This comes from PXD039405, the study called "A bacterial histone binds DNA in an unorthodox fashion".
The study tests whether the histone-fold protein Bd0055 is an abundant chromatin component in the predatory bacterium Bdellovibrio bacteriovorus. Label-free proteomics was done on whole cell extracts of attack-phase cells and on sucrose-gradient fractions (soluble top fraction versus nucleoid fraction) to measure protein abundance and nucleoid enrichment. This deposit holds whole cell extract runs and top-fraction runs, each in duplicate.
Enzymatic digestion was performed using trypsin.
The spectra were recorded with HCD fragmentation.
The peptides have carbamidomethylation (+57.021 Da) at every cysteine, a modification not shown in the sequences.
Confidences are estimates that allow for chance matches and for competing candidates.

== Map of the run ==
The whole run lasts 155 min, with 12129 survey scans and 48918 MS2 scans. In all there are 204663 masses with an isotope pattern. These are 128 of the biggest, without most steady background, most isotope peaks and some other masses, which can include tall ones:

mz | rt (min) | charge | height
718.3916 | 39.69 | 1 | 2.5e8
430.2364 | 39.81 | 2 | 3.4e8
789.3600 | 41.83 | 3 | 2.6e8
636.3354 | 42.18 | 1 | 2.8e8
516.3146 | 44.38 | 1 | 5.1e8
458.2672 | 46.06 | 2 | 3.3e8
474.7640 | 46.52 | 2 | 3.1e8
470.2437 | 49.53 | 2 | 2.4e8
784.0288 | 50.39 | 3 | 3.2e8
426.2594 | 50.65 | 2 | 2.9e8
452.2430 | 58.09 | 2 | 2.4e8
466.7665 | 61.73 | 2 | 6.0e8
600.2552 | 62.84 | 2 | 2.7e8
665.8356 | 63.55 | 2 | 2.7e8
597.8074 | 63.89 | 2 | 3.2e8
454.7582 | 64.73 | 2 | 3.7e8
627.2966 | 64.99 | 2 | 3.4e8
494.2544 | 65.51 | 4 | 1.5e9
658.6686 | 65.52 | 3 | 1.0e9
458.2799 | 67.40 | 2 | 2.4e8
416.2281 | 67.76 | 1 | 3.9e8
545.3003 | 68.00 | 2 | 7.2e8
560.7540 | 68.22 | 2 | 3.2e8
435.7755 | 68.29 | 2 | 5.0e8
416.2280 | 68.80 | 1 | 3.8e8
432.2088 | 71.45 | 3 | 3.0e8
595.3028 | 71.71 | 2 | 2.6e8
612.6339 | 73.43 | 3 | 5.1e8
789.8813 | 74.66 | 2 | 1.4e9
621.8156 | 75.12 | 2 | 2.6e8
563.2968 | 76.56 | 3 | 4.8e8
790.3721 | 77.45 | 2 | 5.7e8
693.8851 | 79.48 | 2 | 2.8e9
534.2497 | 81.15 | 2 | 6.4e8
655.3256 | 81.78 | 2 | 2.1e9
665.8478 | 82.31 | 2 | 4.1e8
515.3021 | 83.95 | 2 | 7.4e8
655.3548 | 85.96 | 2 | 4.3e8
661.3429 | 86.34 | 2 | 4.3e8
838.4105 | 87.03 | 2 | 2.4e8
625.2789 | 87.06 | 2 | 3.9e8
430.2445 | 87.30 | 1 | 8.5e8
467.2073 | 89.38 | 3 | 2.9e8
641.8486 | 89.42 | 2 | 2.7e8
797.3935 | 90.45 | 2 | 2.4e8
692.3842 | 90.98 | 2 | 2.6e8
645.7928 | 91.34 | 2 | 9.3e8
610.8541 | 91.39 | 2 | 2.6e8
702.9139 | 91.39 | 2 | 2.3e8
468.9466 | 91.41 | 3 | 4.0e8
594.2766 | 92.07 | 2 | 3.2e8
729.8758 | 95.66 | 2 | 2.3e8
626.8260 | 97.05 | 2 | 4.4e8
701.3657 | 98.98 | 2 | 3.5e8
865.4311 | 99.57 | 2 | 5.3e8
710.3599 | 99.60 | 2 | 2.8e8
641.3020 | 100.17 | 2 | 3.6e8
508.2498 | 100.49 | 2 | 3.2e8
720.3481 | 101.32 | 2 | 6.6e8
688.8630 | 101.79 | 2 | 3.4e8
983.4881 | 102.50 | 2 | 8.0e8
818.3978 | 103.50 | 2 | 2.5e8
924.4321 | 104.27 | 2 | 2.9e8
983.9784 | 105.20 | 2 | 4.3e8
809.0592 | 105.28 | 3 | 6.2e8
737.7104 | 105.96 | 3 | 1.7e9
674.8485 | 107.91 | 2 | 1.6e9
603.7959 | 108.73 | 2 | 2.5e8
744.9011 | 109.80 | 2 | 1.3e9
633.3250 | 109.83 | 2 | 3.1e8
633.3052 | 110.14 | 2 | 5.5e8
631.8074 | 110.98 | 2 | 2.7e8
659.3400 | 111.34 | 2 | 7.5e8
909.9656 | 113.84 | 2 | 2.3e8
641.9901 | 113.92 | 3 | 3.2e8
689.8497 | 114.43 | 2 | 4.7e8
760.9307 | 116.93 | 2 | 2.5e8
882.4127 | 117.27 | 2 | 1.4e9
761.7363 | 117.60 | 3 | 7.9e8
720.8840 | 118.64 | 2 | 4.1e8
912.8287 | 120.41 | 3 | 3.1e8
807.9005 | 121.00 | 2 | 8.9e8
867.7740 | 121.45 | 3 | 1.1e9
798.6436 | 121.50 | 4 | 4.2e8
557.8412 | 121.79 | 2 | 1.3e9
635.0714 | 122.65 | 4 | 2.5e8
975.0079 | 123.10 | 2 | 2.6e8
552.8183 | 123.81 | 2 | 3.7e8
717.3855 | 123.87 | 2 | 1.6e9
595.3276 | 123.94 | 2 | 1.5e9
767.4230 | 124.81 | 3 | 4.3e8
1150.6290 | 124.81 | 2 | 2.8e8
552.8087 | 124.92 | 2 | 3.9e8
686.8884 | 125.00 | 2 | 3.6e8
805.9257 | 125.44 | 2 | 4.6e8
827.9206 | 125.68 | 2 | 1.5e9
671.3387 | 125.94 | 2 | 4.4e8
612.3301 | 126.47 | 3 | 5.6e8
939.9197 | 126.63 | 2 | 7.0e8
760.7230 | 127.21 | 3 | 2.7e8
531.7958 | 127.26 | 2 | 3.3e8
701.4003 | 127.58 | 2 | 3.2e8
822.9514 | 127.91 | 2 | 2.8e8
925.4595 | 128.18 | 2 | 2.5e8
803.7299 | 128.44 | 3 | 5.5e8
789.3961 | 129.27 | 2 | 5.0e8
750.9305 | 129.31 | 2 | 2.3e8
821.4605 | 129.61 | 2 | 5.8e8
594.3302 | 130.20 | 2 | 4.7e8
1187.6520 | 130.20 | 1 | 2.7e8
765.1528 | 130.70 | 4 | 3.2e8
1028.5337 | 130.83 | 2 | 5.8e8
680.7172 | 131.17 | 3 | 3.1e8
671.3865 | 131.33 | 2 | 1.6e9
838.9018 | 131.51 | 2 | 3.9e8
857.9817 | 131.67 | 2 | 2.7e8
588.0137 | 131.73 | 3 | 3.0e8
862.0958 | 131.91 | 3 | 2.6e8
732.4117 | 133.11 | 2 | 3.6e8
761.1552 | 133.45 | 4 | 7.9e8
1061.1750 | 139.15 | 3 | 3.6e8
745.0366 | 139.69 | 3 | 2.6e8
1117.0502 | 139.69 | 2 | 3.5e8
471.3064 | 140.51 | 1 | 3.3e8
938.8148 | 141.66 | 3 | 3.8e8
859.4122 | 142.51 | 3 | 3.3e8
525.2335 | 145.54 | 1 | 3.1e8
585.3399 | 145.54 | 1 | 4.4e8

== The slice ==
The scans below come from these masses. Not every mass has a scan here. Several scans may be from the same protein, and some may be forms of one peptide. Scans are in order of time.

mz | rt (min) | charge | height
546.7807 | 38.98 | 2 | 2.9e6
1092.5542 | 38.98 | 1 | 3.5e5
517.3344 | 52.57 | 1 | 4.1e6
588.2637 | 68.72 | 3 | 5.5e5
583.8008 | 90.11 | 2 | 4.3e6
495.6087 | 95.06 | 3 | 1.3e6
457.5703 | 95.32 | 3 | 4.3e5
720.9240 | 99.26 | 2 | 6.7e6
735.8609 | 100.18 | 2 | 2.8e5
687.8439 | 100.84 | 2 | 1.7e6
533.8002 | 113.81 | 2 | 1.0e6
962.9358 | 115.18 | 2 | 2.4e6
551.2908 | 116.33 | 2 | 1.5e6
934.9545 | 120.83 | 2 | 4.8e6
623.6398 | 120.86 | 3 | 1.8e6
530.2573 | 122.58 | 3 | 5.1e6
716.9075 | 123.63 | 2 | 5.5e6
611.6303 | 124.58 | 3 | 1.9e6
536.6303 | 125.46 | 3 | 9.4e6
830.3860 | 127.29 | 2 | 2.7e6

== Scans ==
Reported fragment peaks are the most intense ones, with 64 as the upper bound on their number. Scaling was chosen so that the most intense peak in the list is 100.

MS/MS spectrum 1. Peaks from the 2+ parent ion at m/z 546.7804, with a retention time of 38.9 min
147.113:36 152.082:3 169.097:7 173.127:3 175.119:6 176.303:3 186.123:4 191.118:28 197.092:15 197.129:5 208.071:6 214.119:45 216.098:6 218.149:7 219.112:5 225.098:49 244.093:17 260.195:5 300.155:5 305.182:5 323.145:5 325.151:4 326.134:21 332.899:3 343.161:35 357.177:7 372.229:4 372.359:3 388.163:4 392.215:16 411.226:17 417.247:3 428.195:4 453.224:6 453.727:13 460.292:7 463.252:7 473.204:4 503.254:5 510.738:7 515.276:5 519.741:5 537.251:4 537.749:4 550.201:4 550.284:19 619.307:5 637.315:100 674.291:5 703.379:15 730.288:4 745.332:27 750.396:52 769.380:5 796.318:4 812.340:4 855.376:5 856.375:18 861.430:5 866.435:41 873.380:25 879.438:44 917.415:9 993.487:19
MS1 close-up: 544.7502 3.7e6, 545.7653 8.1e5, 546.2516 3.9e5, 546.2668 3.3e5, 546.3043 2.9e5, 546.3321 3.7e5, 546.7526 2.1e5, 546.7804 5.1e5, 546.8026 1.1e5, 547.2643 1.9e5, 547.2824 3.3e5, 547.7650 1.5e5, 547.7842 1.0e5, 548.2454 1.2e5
Possible peptides:
1. VNEISSASSAK	0.99
Fragment annotation:
m/z 147.11: y1
m/z 218.15: y2
m/z 305.18: y3
m/z 392.22: y4
m/z 463.25: y5
m/z 550.28: y6
m/z 637.32: y7
m/z 750.40: y8
m/z 879.44: y9
m/z 993.49: y10
m/z 214.12: b2
m/z 343.16: b3
m/z 619.31: y7-H2O
m/z 861.43: y9-H2O
m/z 197.09: b2-NH3
m/z 325.15: b3-H2O
m/z 326.13: b3-NH3
m/z 186.12: a2
m/z 216.10: internal NE-CO
m/z 244.09: internal NE
m/z 357.18: internal NEI

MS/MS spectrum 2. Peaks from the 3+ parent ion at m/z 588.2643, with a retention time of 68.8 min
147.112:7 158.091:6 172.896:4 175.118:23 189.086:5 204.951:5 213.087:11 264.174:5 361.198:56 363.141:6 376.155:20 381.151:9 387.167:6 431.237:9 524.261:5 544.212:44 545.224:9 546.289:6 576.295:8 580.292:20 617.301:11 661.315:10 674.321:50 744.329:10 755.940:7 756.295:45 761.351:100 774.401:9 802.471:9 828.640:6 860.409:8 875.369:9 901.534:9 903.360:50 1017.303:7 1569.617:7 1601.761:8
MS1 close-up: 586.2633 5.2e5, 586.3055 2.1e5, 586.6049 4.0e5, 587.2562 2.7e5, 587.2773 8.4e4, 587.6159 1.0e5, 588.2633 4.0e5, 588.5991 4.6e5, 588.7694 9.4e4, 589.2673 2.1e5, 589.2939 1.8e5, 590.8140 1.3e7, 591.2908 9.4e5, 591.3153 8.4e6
Possible peptides:
1. HDQYPDFVSGGEQQR	0.99
Fragment annotation:
m/z 175.12: y1
m/z 431.24: y3
m/z 617.30: y5
m/z 674.32: y6
m/z 761.35: y7
m/z 860.41: y8
m/z 381.15: b3
m/z 544.21: b4
m/z 756.30: b6
m/z 903.36: b7
m/z 158.09: y1-NH3
m/z 744.33: y7-NH3
m/z 363.14: b3-H2O
m/z 875.37: a7
m/z 213.09: internal PD

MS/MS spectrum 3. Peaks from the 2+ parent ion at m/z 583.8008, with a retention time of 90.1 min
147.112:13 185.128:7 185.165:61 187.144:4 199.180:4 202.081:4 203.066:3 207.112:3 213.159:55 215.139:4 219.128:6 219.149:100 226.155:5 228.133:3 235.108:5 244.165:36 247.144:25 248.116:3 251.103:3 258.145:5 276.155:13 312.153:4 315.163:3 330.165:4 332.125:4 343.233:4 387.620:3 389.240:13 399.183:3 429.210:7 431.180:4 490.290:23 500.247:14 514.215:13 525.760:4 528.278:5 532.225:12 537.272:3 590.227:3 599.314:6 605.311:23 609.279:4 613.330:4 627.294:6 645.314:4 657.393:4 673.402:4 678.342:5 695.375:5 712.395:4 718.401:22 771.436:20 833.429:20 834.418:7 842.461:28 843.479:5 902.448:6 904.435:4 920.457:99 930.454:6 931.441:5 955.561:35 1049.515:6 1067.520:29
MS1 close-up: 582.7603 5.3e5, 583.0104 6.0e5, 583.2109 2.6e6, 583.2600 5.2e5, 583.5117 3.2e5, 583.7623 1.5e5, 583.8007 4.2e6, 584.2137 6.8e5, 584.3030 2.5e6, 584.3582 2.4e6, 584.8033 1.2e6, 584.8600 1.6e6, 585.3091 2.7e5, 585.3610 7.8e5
Possible peptides:
1. VFSDIDTLEK	0.99
Fragment annotation:
m/z 147.11: y1
m/z 276.16: y2
m/z 389.24: y3
m/z 490.29: y4
m/z 605.31: y5
m/z 718.40: y6
m/z 833.43: y7
m/z 920.46: y8
m/z 1067.52: y9
m/z 247.14: b2
m/z 258.15: y2-H2O
m/z 902.45: y8-H2O
m/z 1049.52: y9-H2O
m/z 525.76: y9-NH3^2
m/z 219.15: a2
m/z 187.14: internal TL-CO
m/z 203.07: internal SD
m/z 207.11: internal FS-CO
m/z 215.14: internal TL
m/z 235.11: internal FS
m/z 312.15: internal IDT-H2O
m/z 330.17: internal IDT
m/z 431.18: internal SDID
Probable second peptide in the scan: VLLANSNLVPK (2+, m/z 584.36): b2 213.16, y2 244.17, y3 343.23, y6 657.39, b7 712.40, y7 771.44, y9 955.56

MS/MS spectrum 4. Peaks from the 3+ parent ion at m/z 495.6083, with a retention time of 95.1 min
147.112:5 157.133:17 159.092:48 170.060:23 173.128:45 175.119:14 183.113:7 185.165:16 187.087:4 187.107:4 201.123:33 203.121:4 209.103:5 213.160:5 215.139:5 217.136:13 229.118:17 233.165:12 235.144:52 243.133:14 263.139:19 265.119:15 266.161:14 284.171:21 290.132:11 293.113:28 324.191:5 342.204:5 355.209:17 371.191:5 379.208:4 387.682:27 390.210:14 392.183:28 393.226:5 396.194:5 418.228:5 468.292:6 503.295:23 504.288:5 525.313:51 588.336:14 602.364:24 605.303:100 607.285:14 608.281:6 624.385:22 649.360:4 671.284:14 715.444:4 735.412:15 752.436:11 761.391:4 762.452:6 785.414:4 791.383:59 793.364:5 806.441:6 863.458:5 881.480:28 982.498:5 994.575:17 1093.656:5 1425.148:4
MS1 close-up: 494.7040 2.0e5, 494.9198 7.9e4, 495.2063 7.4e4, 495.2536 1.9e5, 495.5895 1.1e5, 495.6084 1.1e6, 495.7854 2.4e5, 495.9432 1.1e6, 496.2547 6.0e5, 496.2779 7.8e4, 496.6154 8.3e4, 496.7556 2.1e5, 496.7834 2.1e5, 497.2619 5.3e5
Possible peptides:
1. VYEVLEQVGLAHK	0.99
Fragment annotation:
m/z 147.11: y1
m/z 284.17: y2
m/z 355.21: y3
m/z 468.29: y4
m/z 525.31: y5
m/z 624.39: y6
m/z 752.44: y7
m/z 881.48: y8
m/z 994.58: y9
m/z 1093.66: y10
m/z 263.14: b2
m/z 392.18: b3
m/z 266.16: y2-H2O
m/z 735.41: y7-NH3
m/z 863.46: y8-H2O
m/z 235.14: a2
m/z 324.19: internal EVL-H2O
m/z 342.20: internal EVL
m/z 371.19: internal LEQ
m/z 379.21: internal GLAH
Probable second peptide in the scan: NTQDAELIVISQR (3+, m/z 496.27): y1 175.12, y3 390.21, y4 503.30, y5 602.36, y6 715.44

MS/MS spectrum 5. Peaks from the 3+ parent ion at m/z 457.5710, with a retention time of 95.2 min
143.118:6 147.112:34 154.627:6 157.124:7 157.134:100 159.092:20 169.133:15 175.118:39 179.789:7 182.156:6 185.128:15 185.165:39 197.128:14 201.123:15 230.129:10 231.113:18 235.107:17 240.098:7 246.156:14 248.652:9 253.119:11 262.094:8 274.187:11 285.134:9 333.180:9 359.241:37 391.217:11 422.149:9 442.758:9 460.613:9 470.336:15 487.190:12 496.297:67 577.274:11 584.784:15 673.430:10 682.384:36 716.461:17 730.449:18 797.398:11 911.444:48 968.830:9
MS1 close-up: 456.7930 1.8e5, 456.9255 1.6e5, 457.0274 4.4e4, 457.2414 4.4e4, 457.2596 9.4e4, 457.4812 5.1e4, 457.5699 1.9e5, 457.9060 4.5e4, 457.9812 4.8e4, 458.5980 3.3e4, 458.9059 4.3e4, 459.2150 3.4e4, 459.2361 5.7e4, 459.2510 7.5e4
Possible peptides:
1. ALQFNDWHIAR	0.99
Fragment annotation:
m/z 175.12: y1
m/z 246.16: y2
m/z 359.24: y3
m/z 496.30: y4
m/z 248.65: y4^2
m/z 797.40: y6
m/z 911.44: y7
m/z 185.13: b2
m/z 333.18: y5-NH3^2
m/z 584.78: y9-H2O^2
m/z 157.13: a2
m/z 159.09: W immonium

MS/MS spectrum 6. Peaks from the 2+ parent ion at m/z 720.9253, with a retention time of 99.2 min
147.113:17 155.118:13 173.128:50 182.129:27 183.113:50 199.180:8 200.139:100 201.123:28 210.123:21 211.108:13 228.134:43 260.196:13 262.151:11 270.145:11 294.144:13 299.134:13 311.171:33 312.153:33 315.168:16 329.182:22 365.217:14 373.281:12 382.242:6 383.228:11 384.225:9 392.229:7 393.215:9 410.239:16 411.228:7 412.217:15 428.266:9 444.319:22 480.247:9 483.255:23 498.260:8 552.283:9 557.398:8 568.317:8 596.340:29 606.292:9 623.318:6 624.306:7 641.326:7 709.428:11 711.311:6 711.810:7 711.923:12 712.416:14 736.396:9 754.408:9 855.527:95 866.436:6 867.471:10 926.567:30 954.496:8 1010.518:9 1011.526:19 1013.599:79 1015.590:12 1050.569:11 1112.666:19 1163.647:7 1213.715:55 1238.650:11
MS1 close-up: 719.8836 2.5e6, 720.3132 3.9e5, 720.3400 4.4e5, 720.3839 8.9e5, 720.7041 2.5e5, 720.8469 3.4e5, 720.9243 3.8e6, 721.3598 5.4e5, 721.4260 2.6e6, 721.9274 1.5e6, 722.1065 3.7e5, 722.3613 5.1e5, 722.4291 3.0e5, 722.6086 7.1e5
Possible peptides:
1. QVTVSAPSNIALIK	0.99
Fragment annotation:
m/z 147.11: y1
m/z 260.20: y2
m/z 373.28: y3
m/z 444.32: y4
m/z 557.40: y5
m/z 855.53: y8
m/z 428.27: y8^2
m/z 926.57: y9
m/z 1013.60: y10
m/z 1112.67: y11
m/z 1213.72: y12
m/z 228.13: b2
m/z 329.18: b3
m/z 210.12: b2-H2O
m/z 211.11: b2-NH3
m/z 311.17: b3-H2O
m/z 312.15: b3-NH3
m/z 410.24: b4-H2O
m/z 498.26: b5-NH3
m/z 866.44: b9-H2O
m/z 1163.65: b12-H2O
m/z 200.14: a2
m/z 711.92: precursor-H2O^2
m/z 712.42: precursor-NH3^2
m/z 173.13: internal VT-CO
m/z 183.11: internal VT-H2O
m/z 201.12: internal VT
m/z 299.13: internal PSN
m/z 315.17: internal SNI
m/z 412.22: internal PSNI
m/z 483.26: internal PSNIA
m/z 596.34: internal PSNIAL

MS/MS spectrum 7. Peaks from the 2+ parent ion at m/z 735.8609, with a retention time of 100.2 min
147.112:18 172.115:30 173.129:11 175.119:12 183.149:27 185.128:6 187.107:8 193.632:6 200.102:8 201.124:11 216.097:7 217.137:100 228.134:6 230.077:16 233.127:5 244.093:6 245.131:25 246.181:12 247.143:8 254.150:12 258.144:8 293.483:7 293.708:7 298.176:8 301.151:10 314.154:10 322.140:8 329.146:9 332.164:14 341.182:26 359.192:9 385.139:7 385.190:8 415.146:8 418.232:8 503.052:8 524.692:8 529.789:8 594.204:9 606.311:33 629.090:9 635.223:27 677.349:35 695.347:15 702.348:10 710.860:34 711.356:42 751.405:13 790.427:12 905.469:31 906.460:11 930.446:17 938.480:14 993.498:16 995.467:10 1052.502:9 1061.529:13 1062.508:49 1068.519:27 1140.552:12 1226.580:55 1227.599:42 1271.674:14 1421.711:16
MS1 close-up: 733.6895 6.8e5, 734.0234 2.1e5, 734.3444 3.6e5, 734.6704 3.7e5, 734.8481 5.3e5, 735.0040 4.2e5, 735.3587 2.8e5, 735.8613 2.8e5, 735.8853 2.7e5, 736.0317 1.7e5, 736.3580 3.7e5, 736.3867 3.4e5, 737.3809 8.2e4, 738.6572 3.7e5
Possible peptides:
1. MISAYDIATSGDVK	0.99
Fragment annotation:
m/z 147.11: y1
m/z 246.18: y2
m/z 418.23: y4
m/z 606.31: y6
m/z 677.35: y7
m/z 790.43: y8
m/z 905.47: y9
m/z 1068.52: y10
m/z 1226.58: y12
m/z 245.13: b2
m/z 332.16: b3
m/z 314.15: b3-H2O
m/z 385.19: b4-H2O
m/z 217.14: a2
m/z 322.14: internal SAY
Probable second peptide in the scan: SGLTVLNTPGTIDADYRGEVK (3+, m/z 736.05): b3 258.14, b4 359.19, y6 751.41, y9 1052.50

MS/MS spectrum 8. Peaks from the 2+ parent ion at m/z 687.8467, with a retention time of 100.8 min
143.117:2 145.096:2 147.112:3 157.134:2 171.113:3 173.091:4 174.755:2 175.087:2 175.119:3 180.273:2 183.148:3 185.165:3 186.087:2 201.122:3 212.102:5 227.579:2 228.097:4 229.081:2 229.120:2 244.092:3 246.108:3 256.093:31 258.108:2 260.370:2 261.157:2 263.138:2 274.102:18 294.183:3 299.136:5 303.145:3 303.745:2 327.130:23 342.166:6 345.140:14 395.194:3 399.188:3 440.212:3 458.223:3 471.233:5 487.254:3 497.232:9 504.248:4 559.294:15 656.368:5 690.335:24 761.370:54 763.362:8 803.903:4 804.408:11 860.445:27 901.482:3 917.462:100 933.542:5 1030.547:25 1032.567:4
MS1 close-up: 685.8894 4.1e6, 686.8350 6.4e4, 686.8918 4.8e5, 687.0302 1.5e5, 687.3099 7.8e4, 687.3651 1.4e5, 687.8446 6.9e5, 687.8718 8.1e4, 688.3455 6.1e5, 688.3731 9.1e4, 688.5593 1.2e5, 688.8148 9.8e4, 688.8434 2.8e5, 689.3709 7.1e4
Possible peptides:
1. DGTALGVAMANAAGR	0.99
Fragment annotation:
m/z 175.12: y1
m/z 559.29: y6
m/z 690.34: y7
m/z 761.37: y8
m/z 860.45: y9
m/z 917.46: y10
m/z 1030.55: y11
m/z 274.10: b3
m/z 345.14: b4
m/z 458.22: b5
m/z 471.23: y5-NH3
m/z 256.09: b3-H2O
m/z 327.13: b4-H2O
m/z 440.21: b5-H2O
m/z 497.23: b6-H2O
m/z 246.11: a3
m/z 143.12: internal LG-CO
m/z 145.10: internal TA-CO
m/z 171.11: internal LG
m/z 173.09: internal TA
m/z 186.09: internal AN

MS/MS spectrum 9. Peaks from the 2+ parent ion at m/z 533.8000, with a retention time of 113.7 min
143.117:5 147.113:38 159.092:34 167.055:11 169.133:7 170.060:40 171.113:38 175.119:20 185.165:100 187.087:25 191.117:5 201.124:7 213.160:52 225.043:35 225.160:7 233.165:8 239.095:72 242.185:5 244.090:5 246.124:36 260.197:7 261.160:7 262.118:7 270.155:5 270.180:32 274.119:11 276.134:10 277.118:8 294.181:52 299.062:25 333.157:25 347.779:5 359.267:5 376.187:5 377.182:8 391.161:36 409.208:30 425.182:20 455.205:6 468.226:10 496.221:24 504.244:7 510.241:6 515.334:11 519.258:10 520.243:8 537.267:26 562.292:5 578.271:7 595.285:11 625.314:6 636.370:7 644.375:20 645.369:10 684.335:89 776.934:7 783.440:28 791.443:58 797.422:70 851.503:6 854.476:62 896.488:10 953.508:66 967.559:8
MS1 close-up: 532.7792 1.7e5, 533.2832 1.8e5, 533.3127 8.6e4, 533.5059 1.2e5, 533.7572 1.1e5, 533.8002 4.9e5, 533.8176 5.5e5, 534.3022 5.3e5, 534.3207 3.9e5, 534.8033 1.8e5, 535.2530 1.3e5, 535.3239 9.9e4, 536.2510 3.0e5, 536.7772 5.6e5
Possible peptides:
1. IGVIFQDFK	0.99
Fragment annotation:
m/z 147.11: y1
m/z 294.18: y2
m/z 409.21: y3
m/z 537.27: y4
m/z 684.34: y5
m/z 797.42: y6
m/z 896.49: y7
m/z 953.51: y8
m/z 171.11: b2
m/z 270.18: b3
m/z 519.26: y4-H2O
m/z 520.24: y4-NH3
m/z 143.12: a2
m/z 242.19: a3
m/z 391.16: internal FQD
m/z 504.24: internal IFQD
Probable second peptide in the scan: VLAFNYVLK (2+, m/z 533.82): b2 213.16, y2 260.20, y3 359.27, y5 636.37, y6 783.44, y7 854.48, y8 967.56

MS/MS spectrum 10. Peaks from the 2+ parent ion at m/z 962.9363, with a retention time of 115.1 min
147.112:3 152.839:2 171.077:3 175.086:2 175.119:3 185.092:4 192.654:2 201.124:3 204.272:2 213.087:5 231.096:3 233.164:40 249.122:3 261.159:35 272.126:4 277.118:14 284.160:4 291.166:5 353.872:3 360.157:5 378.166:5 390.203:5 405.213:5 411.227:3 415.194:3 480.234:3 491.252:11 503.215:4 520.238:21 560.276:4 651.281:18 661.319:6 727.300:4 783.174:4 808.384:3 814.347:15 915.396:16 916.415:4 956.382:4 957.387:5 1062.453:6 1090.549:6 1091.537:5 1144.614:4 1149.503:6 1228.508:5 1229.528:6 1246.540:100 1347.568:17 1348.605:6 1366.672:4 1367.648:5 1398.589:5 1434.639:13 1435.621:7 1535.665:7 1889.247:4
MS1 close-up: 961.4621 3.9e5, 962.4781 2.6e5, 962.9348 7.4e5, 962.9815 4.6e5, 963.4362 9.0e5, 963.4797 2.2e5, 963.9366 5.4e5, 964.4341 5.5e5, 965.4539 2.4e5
Possible peptides:
1. LFETSTPSFTYMNDGSK	0.99
Fragment annotation:
m/z 147.11: y1
m/z 291.17: y3
m/z 520.24: y5
m/z 651.28: y6
m/z 814.35: y7
m/z 915.40: y8
m/z 1062.45: y9
m/z 1149.50: y10
m/z 1246.54: y11
m/z 1347.57: y12
m/z 1434.64: y13
m/z 1535.67: y14
m/z 261.16: b2
m/z 390.20: b3
m/z 491.25: b4
m/z 503.22: y5-NH3
m/z 1228.51: y11-H2O
m/z 1229.53: y11-NH3
m/z 560.28: b5-H2O
m/z 661.32: b6-H2O
m/z 233.16: a2
m/z 185.09: internal PS
m/z 213.09: internal ET-H2O
m/z 231.10: internal ET
m/z 249.12: internal FT
m/z 277.12: internal FE
m/z 360.16: internal FET-H2O
m/z 378.17: internal FET

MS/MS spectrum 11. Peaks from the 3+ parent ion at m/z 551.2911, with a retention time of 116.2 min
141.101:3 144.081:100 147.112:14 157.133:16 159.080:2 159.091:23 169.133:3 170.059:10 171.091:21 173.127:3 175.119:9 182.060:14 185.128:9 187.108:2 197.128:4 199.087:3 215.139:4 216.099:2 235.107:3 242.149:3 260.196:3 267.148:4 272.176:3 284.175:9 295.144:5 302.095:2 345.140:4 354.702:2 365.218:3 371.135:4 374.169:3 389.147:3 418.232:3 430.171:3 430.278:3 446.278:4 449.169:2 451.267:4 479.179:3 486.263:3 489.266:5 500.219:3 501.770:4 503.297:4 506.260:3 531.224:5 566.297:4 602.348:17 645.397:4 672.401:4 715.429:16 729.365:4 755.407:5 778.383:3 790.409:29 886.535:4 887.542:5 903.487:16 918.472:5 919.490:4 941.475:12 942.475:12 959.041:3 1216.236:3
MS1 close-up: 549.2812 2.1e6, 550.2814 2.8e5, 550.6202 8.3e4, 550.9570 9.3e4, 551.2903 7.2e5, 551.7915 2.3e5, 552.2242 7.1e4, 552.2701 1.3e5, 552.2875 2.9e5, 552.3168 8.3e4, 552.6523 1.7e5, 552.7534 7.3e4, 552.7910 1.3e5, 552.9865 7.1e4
Possible peptides: unassigned

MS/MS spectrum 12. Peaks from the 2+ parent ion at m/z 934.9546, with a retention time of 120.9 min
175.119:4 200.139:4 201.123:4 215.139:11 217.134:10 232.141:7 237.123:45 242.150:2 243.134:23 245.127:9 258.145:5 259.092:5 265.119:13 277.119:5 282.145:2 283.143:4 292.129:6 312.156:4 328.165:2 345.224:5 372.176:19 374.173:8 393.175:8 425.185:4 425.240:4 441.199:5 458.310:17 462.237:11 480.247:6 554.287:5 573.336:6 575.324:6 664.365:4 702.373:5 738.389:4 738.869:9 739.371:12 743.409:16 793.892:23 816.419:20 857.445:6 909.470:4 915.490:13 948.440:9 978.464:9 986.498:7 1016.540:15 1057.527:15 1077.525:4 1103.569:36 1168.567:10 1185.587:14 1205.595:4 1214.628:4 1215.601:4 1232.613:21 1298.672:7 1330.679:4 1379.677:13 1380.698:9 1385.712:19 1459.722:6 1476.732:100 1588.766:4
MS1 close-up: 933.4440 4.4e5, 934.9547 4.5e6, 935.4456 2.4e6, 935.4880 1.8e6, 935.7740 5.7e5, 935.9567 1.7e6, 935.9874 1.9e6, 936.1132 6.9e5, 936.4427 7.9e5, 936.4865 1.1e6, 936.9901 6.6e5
Possible peptides:
1. TYQPFESTVNEDLLGR	0.99
Fragment annotation:
m/z 175.12: y1
m/z 232.14: y2
m/z 345.22: y3
m/z 458.31: y4
m/z 573.34: y5
m/z 702.37: y6
m/z 816.42: y7
m/z 915.49: y8
m/z 1016.54: y9
m/z 1103.57: y10
m/z 1232.61: y11
m/z 1379.68: y12
m/z 1476.73: y13
m/z 738.87: y13^2
m/z 265.12: b2
m/z 393.18: b3
m/z 793.89: y14-H2O^2
m/z 237.12: a2
m/z 201.12: internal TV
m/z 217.13: internal PF-CO
m/z 245.13: internal PF
m/z 277.12: internal FE
m/z 292.13: internal YQ
m/z 374.17: internal PFE
m/z 739.37: y13^2 iso1

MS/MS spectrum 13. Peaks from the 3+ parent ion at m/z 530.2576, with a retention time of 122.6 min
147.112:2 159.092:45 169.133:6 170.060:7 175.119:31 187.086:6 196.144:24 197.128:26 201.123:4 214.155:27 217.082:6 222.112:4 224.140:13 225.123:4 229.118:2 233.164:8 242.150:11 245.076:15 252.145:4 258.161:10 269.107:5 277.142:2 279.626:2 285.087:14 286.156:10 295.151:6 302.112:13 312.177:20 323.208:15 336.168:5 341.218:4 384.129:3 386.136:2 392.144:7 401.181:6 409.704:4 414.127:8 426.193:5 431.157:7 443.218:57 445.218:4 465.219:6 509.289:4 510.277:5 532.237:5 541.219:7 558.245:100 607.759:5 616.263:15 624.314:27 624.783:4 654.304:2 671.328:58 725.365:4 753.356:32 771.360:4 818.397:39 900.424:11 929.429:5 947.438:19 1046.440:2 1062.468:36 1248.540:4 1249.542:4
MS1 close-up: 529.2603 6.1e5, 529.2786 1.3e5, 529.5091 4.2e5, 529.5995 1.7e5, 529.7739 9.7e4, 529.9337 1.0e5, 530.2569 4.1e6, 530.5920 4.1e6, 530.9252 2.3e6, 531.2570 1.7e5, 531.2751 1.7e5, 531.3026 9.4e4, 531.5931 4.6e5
Possible peptides:
1. QIVWDEFIDMHR	0.99
Fragment annotation:
m/z 175.12: y1
m/z 312.18: y2
m/z 443.22: y3
m/z 222.11: y3^2
m/z 558.25: y4
m/z 279.63: y4^2
m/z 671.33: y5
m/z 336.17: y5^2
m/z 818.40: y6
m/z 409.70: y6^2
m/z 947.44: y7
m/z 1062.47: y8
m/z 1248.54: y9
m/z 242.15: b2
m/z 341.22: b3
m/z 771.36: b6
m/z 295.15: y2-NH3
m/z 426.19: y3-NH3
m/z 541.22: y4-NH3
m/z 654.30: y5-NH3
m/z 929.43: y7-H2O
m/z 465.22: y7-H2O^2
m/z 616.26: y9-NH3^2
m/z 224.14: b2-H2O
m/z 225.12: b2-NH3
m/z 323.21: b3-H2O
m/z 509.29: b4-H2O
m/z 624.31: b5-H2O
m/z 753.36: b6-H2O
m/z 900.42: b7-H2O
m/z 214.16: a2
m/z 201.12: internal ID-CO
m/z 217.08: internal DE-CO
m/z 229.12: internal ID
m/z 245.08: internal DE
m/z 258.16: internal VW-CO
m/z 269.11: internal MH
m/z 286.16: internal VW
m/z 302.11: internal WD
m/z 392.14: internal DEF
m/z 401.18: internal VWD
m/z 431.16: internal WDE
m/z 159.09: W immonium
m/z 1249.54: y9 iso1

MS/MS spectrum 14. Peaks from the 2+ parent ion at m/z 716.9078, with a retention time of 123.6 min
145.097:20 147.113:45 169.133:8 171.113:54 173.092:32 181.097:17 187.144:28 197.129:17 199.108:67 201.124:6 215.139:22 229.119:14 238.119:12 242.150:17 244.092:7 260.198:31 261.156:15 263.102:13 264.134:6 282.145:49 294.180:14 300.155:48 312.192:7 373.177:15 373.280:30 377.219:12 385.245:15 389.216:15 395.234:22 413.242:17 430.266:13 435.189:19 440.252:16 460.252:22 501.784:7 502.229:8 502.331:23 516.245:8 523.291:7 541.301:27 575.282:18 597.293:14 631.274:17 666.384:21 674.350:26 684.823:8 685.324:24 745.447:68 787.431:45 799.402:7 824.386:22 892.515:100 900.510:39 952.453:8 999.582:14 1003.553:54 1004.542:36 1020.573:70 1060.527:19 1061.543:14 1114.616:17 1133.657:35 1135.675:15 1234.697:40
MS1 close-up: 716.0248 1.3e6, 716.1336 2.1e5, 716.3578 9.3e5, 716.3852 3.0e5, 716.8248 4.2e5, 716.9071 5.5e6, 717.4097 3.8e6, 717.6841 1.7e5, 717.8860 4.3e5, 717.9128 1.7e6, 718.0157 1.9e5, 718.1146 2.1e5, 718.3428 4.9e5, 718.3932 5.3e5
Possible peptides:
1. TPTLQFGSVELLK	0.99
Fragment annotation:
m/z 147.11: y1
m/z 260.20: y2
m/z 373.28: y3
m/z 502.33: y4
m/z 745.45: y7
m/z 892.52: y8
m/z 1020.57: y9
m/z 1133.66: y10
m/z 1234.70: y11
m/z 666.38: y12^2
m/z 199.11: b2
m/z 300.16: b3
m/z 413.24: b4
m/z 541.30: b5
m/z 1060.53: b10
m/z 1003.55: y9-NH3
m/z 501.78: y9-H2O^2
m/z 181.10: b2-H2O
m/z 282.15: b3-H2O
m/z 395.23: b4-H2O
m/z 523.29: b5-H2O
m/z 171.11: a2
m/z 385.25: a4
m/z 187.14: internal TL-CO
m/z 197.13: internal TL-H2O
m/z 201.12: internal VE-CO
m/z 215.14: internal TL
m/z 229.12: internal VE
m/z 242.15: internal LQ
m/z 294.18: internal PTL-H2O
m/z 312.19: internal PTL
m/z 389.22: internal LQF
m/z 440.25: internal PTLQ

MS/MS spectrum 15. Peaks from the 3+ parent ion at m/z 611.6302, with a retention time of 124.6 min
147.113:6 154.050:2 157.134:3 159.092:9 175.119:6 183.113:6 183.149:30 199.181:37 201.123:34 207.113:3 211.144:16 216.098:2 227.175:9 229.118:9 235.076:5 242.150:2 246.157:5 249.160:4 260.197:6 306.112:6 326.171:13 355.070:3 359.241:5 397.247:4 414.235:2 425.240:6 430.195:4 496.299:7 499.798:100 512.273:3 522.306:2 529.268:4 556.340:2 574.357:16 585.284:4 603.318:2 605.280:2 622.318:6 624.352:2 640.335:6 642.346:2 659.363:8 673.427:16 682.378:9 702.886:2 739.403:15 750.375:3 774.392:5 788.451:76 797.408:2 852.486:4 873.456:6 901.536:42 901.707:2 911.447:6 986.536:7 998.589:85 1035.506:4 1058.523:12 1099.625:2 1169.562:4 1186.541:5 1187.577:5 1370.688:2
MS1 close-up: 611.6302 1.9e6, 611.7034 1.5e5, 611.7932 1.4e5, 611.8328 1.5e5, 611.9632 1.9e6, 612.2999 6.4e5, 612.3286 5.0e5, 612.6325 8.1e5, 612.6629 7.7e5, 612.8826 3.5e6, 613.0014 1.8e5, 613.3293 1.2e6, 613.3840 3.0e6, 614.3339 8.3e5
Relative to scan 5, this peptide measures about 462.18 Da heavier. Recurring here: that scan's y1, y2, y3, y4, y6 and y7.
Possible peptides:
1. DLSM(+15.99)ALQFNDWHIAR	0.99
Fragment annotation:
m/z 175.12: y1
m/z 246.16: y2
m/z 359.24: y3
m/z 496.30: y4
m/z 682.38: y5
m/z 797.41: y6
m/z 911.45: y7
m/z 1058.52: y8
m/z 1370.69: y11
m/z 229.12: b2
m/z 1169.56: y9-NH3
m/z 585.28: y9-NH3^2
m/z 750.38: y12-H2O^2
m/z 201.12: a2
m/z 159.09: W immonium

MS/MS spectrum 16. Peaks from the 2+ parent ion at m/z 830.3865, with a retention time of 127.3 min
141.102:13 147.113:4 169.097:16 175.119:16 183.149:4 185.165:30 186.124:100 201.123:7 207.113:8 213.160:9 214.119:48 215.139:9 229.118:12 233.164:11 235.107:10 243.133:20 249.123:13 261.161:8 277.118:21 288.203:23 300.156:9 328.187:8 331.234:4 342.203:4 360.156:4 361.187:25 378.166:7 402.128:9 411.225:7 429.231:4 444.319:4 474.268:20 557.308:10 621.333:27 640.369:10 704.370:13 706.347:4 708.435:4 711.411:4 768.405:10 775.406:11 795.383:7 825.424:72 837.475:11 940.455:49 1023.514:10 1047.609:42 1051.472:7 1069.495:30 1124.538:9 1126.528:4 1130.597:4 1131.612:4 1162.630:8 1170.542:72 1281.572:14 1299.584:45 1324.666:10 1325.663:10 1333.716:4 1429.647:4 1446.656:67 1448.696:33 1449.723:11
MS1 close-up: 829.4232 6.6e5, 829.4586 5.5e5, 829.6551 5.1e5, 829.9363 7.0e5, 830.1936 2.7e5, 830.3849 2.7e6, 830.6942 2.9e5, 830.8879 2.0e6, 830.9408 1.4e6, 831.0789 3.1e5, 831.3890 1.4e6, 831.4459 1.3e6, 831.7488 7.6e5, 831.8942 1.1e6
Possible peptides:
1. NVFETEDGFFGEIR	0.99
Fragment annotation:
m/z 175.12: y1
m/z 288.20: y2
m/z 474.27: y4
m/z 621.33: y5
m/z 768.41: y6
m/z 825.42: y7
m/z 940.46: y8
m/z 1069.50: y9
m/z 1170.54: y10
m/z 1299.58: y11
m/z 1446.66: y12
m/z 214.12: b2
m/z 361.19: b3
m/z 1281.57: y11-H2O
m/z 186.12: a2
m/z 215.14: internal EI-CO
m/z 243.13: internal EI
m/z 249.12: internal FE-CO
m/z 277.12: internal FE
m/z 300.16: internal GEI
m/z 360.16: internal FET-H2O
m/z 378.17: internal FET

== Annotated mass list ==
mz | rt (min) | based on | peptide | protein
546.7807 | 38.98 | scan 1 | VNEISSASSAK | batA
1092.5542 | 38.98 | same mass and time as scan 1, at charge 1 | VNEISSASSAK | batA
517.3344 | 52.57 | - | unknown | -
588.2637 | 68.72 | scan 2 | HDQYPDFVSGGEQQR | ftsE
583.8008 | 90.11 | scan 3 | VFSDIDTLEK | batA
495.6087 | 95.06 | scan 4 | VYEVLEQVGLAHK | ftsE
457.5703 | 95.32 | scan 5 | ALQFNDWHIAR | diphosphomevalonate decarboxylase (Q6MMJ9)
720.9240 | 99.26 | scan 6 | QVTVSAPSNIALIK | diphosphomevalonate decarboxylase (Q6MMJ9)
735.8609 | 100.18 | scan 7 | MISAYDIATSGDVK | ftsE
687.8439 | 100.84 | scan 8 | DGTALGVAMANAAGR | batA
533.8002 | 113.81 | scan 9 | IGVIFQDFK | ftsE
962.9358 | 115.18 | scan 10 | LFETSTPSFTYMNDGSK | diphosphomevalonate decarboxylase (Q6MMJ9)
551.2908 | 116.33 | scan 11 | unknown | -
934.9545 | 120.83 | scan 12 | TYQPFESTVNEDLLGR | batA
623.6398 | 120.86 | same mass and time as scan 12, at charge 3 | TYQPFESTVNEDLLGR | batA
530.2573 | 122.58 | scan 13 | QIVWDEFIDMHR | diphosphomevalonate decarboxylase (Q6MMJ9)
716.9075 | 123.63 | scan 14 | TPTLQFGSVELLK | batA
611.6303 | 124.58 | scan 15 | DLSM(+15.99)ALQFNDWHIAR | diphosphomevalonate decarboxylase (Q6MMJ9)
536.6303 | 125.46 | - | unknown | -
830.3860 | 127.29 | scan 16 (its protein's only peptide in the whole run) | NVFETEDGFFGEIR | Activator of Hsp90 ATPase homologue 1/2-like C-terminal domain-containing protein (Q6MHB5) (rests on one peptide)

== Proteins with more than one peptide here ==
- Scans 1, 3, 8, 12 and 14: 5 peptides of VWFA domain-containing protein (batA, Q6MJI3). These scans cover residues 30-42, 156-166, 169-183, 250-265 and 286-295 of its 336 residues.
- Scans 2, 4, 7 and 9: 4 peptides of Cell division ATP-binding protein FtsE (ftsE, Q6MRC3). These scans cover residues 47-60, 81-89 and 118-145 of its 220 residues.
- Scans 5, 6, 10, 13 and 15: 5 peptides of diphosphomevalonate decarboxylase (Bd1629, Q6MMJ9). These scans cover residues 3-16 and 220-263 of its 326 residues.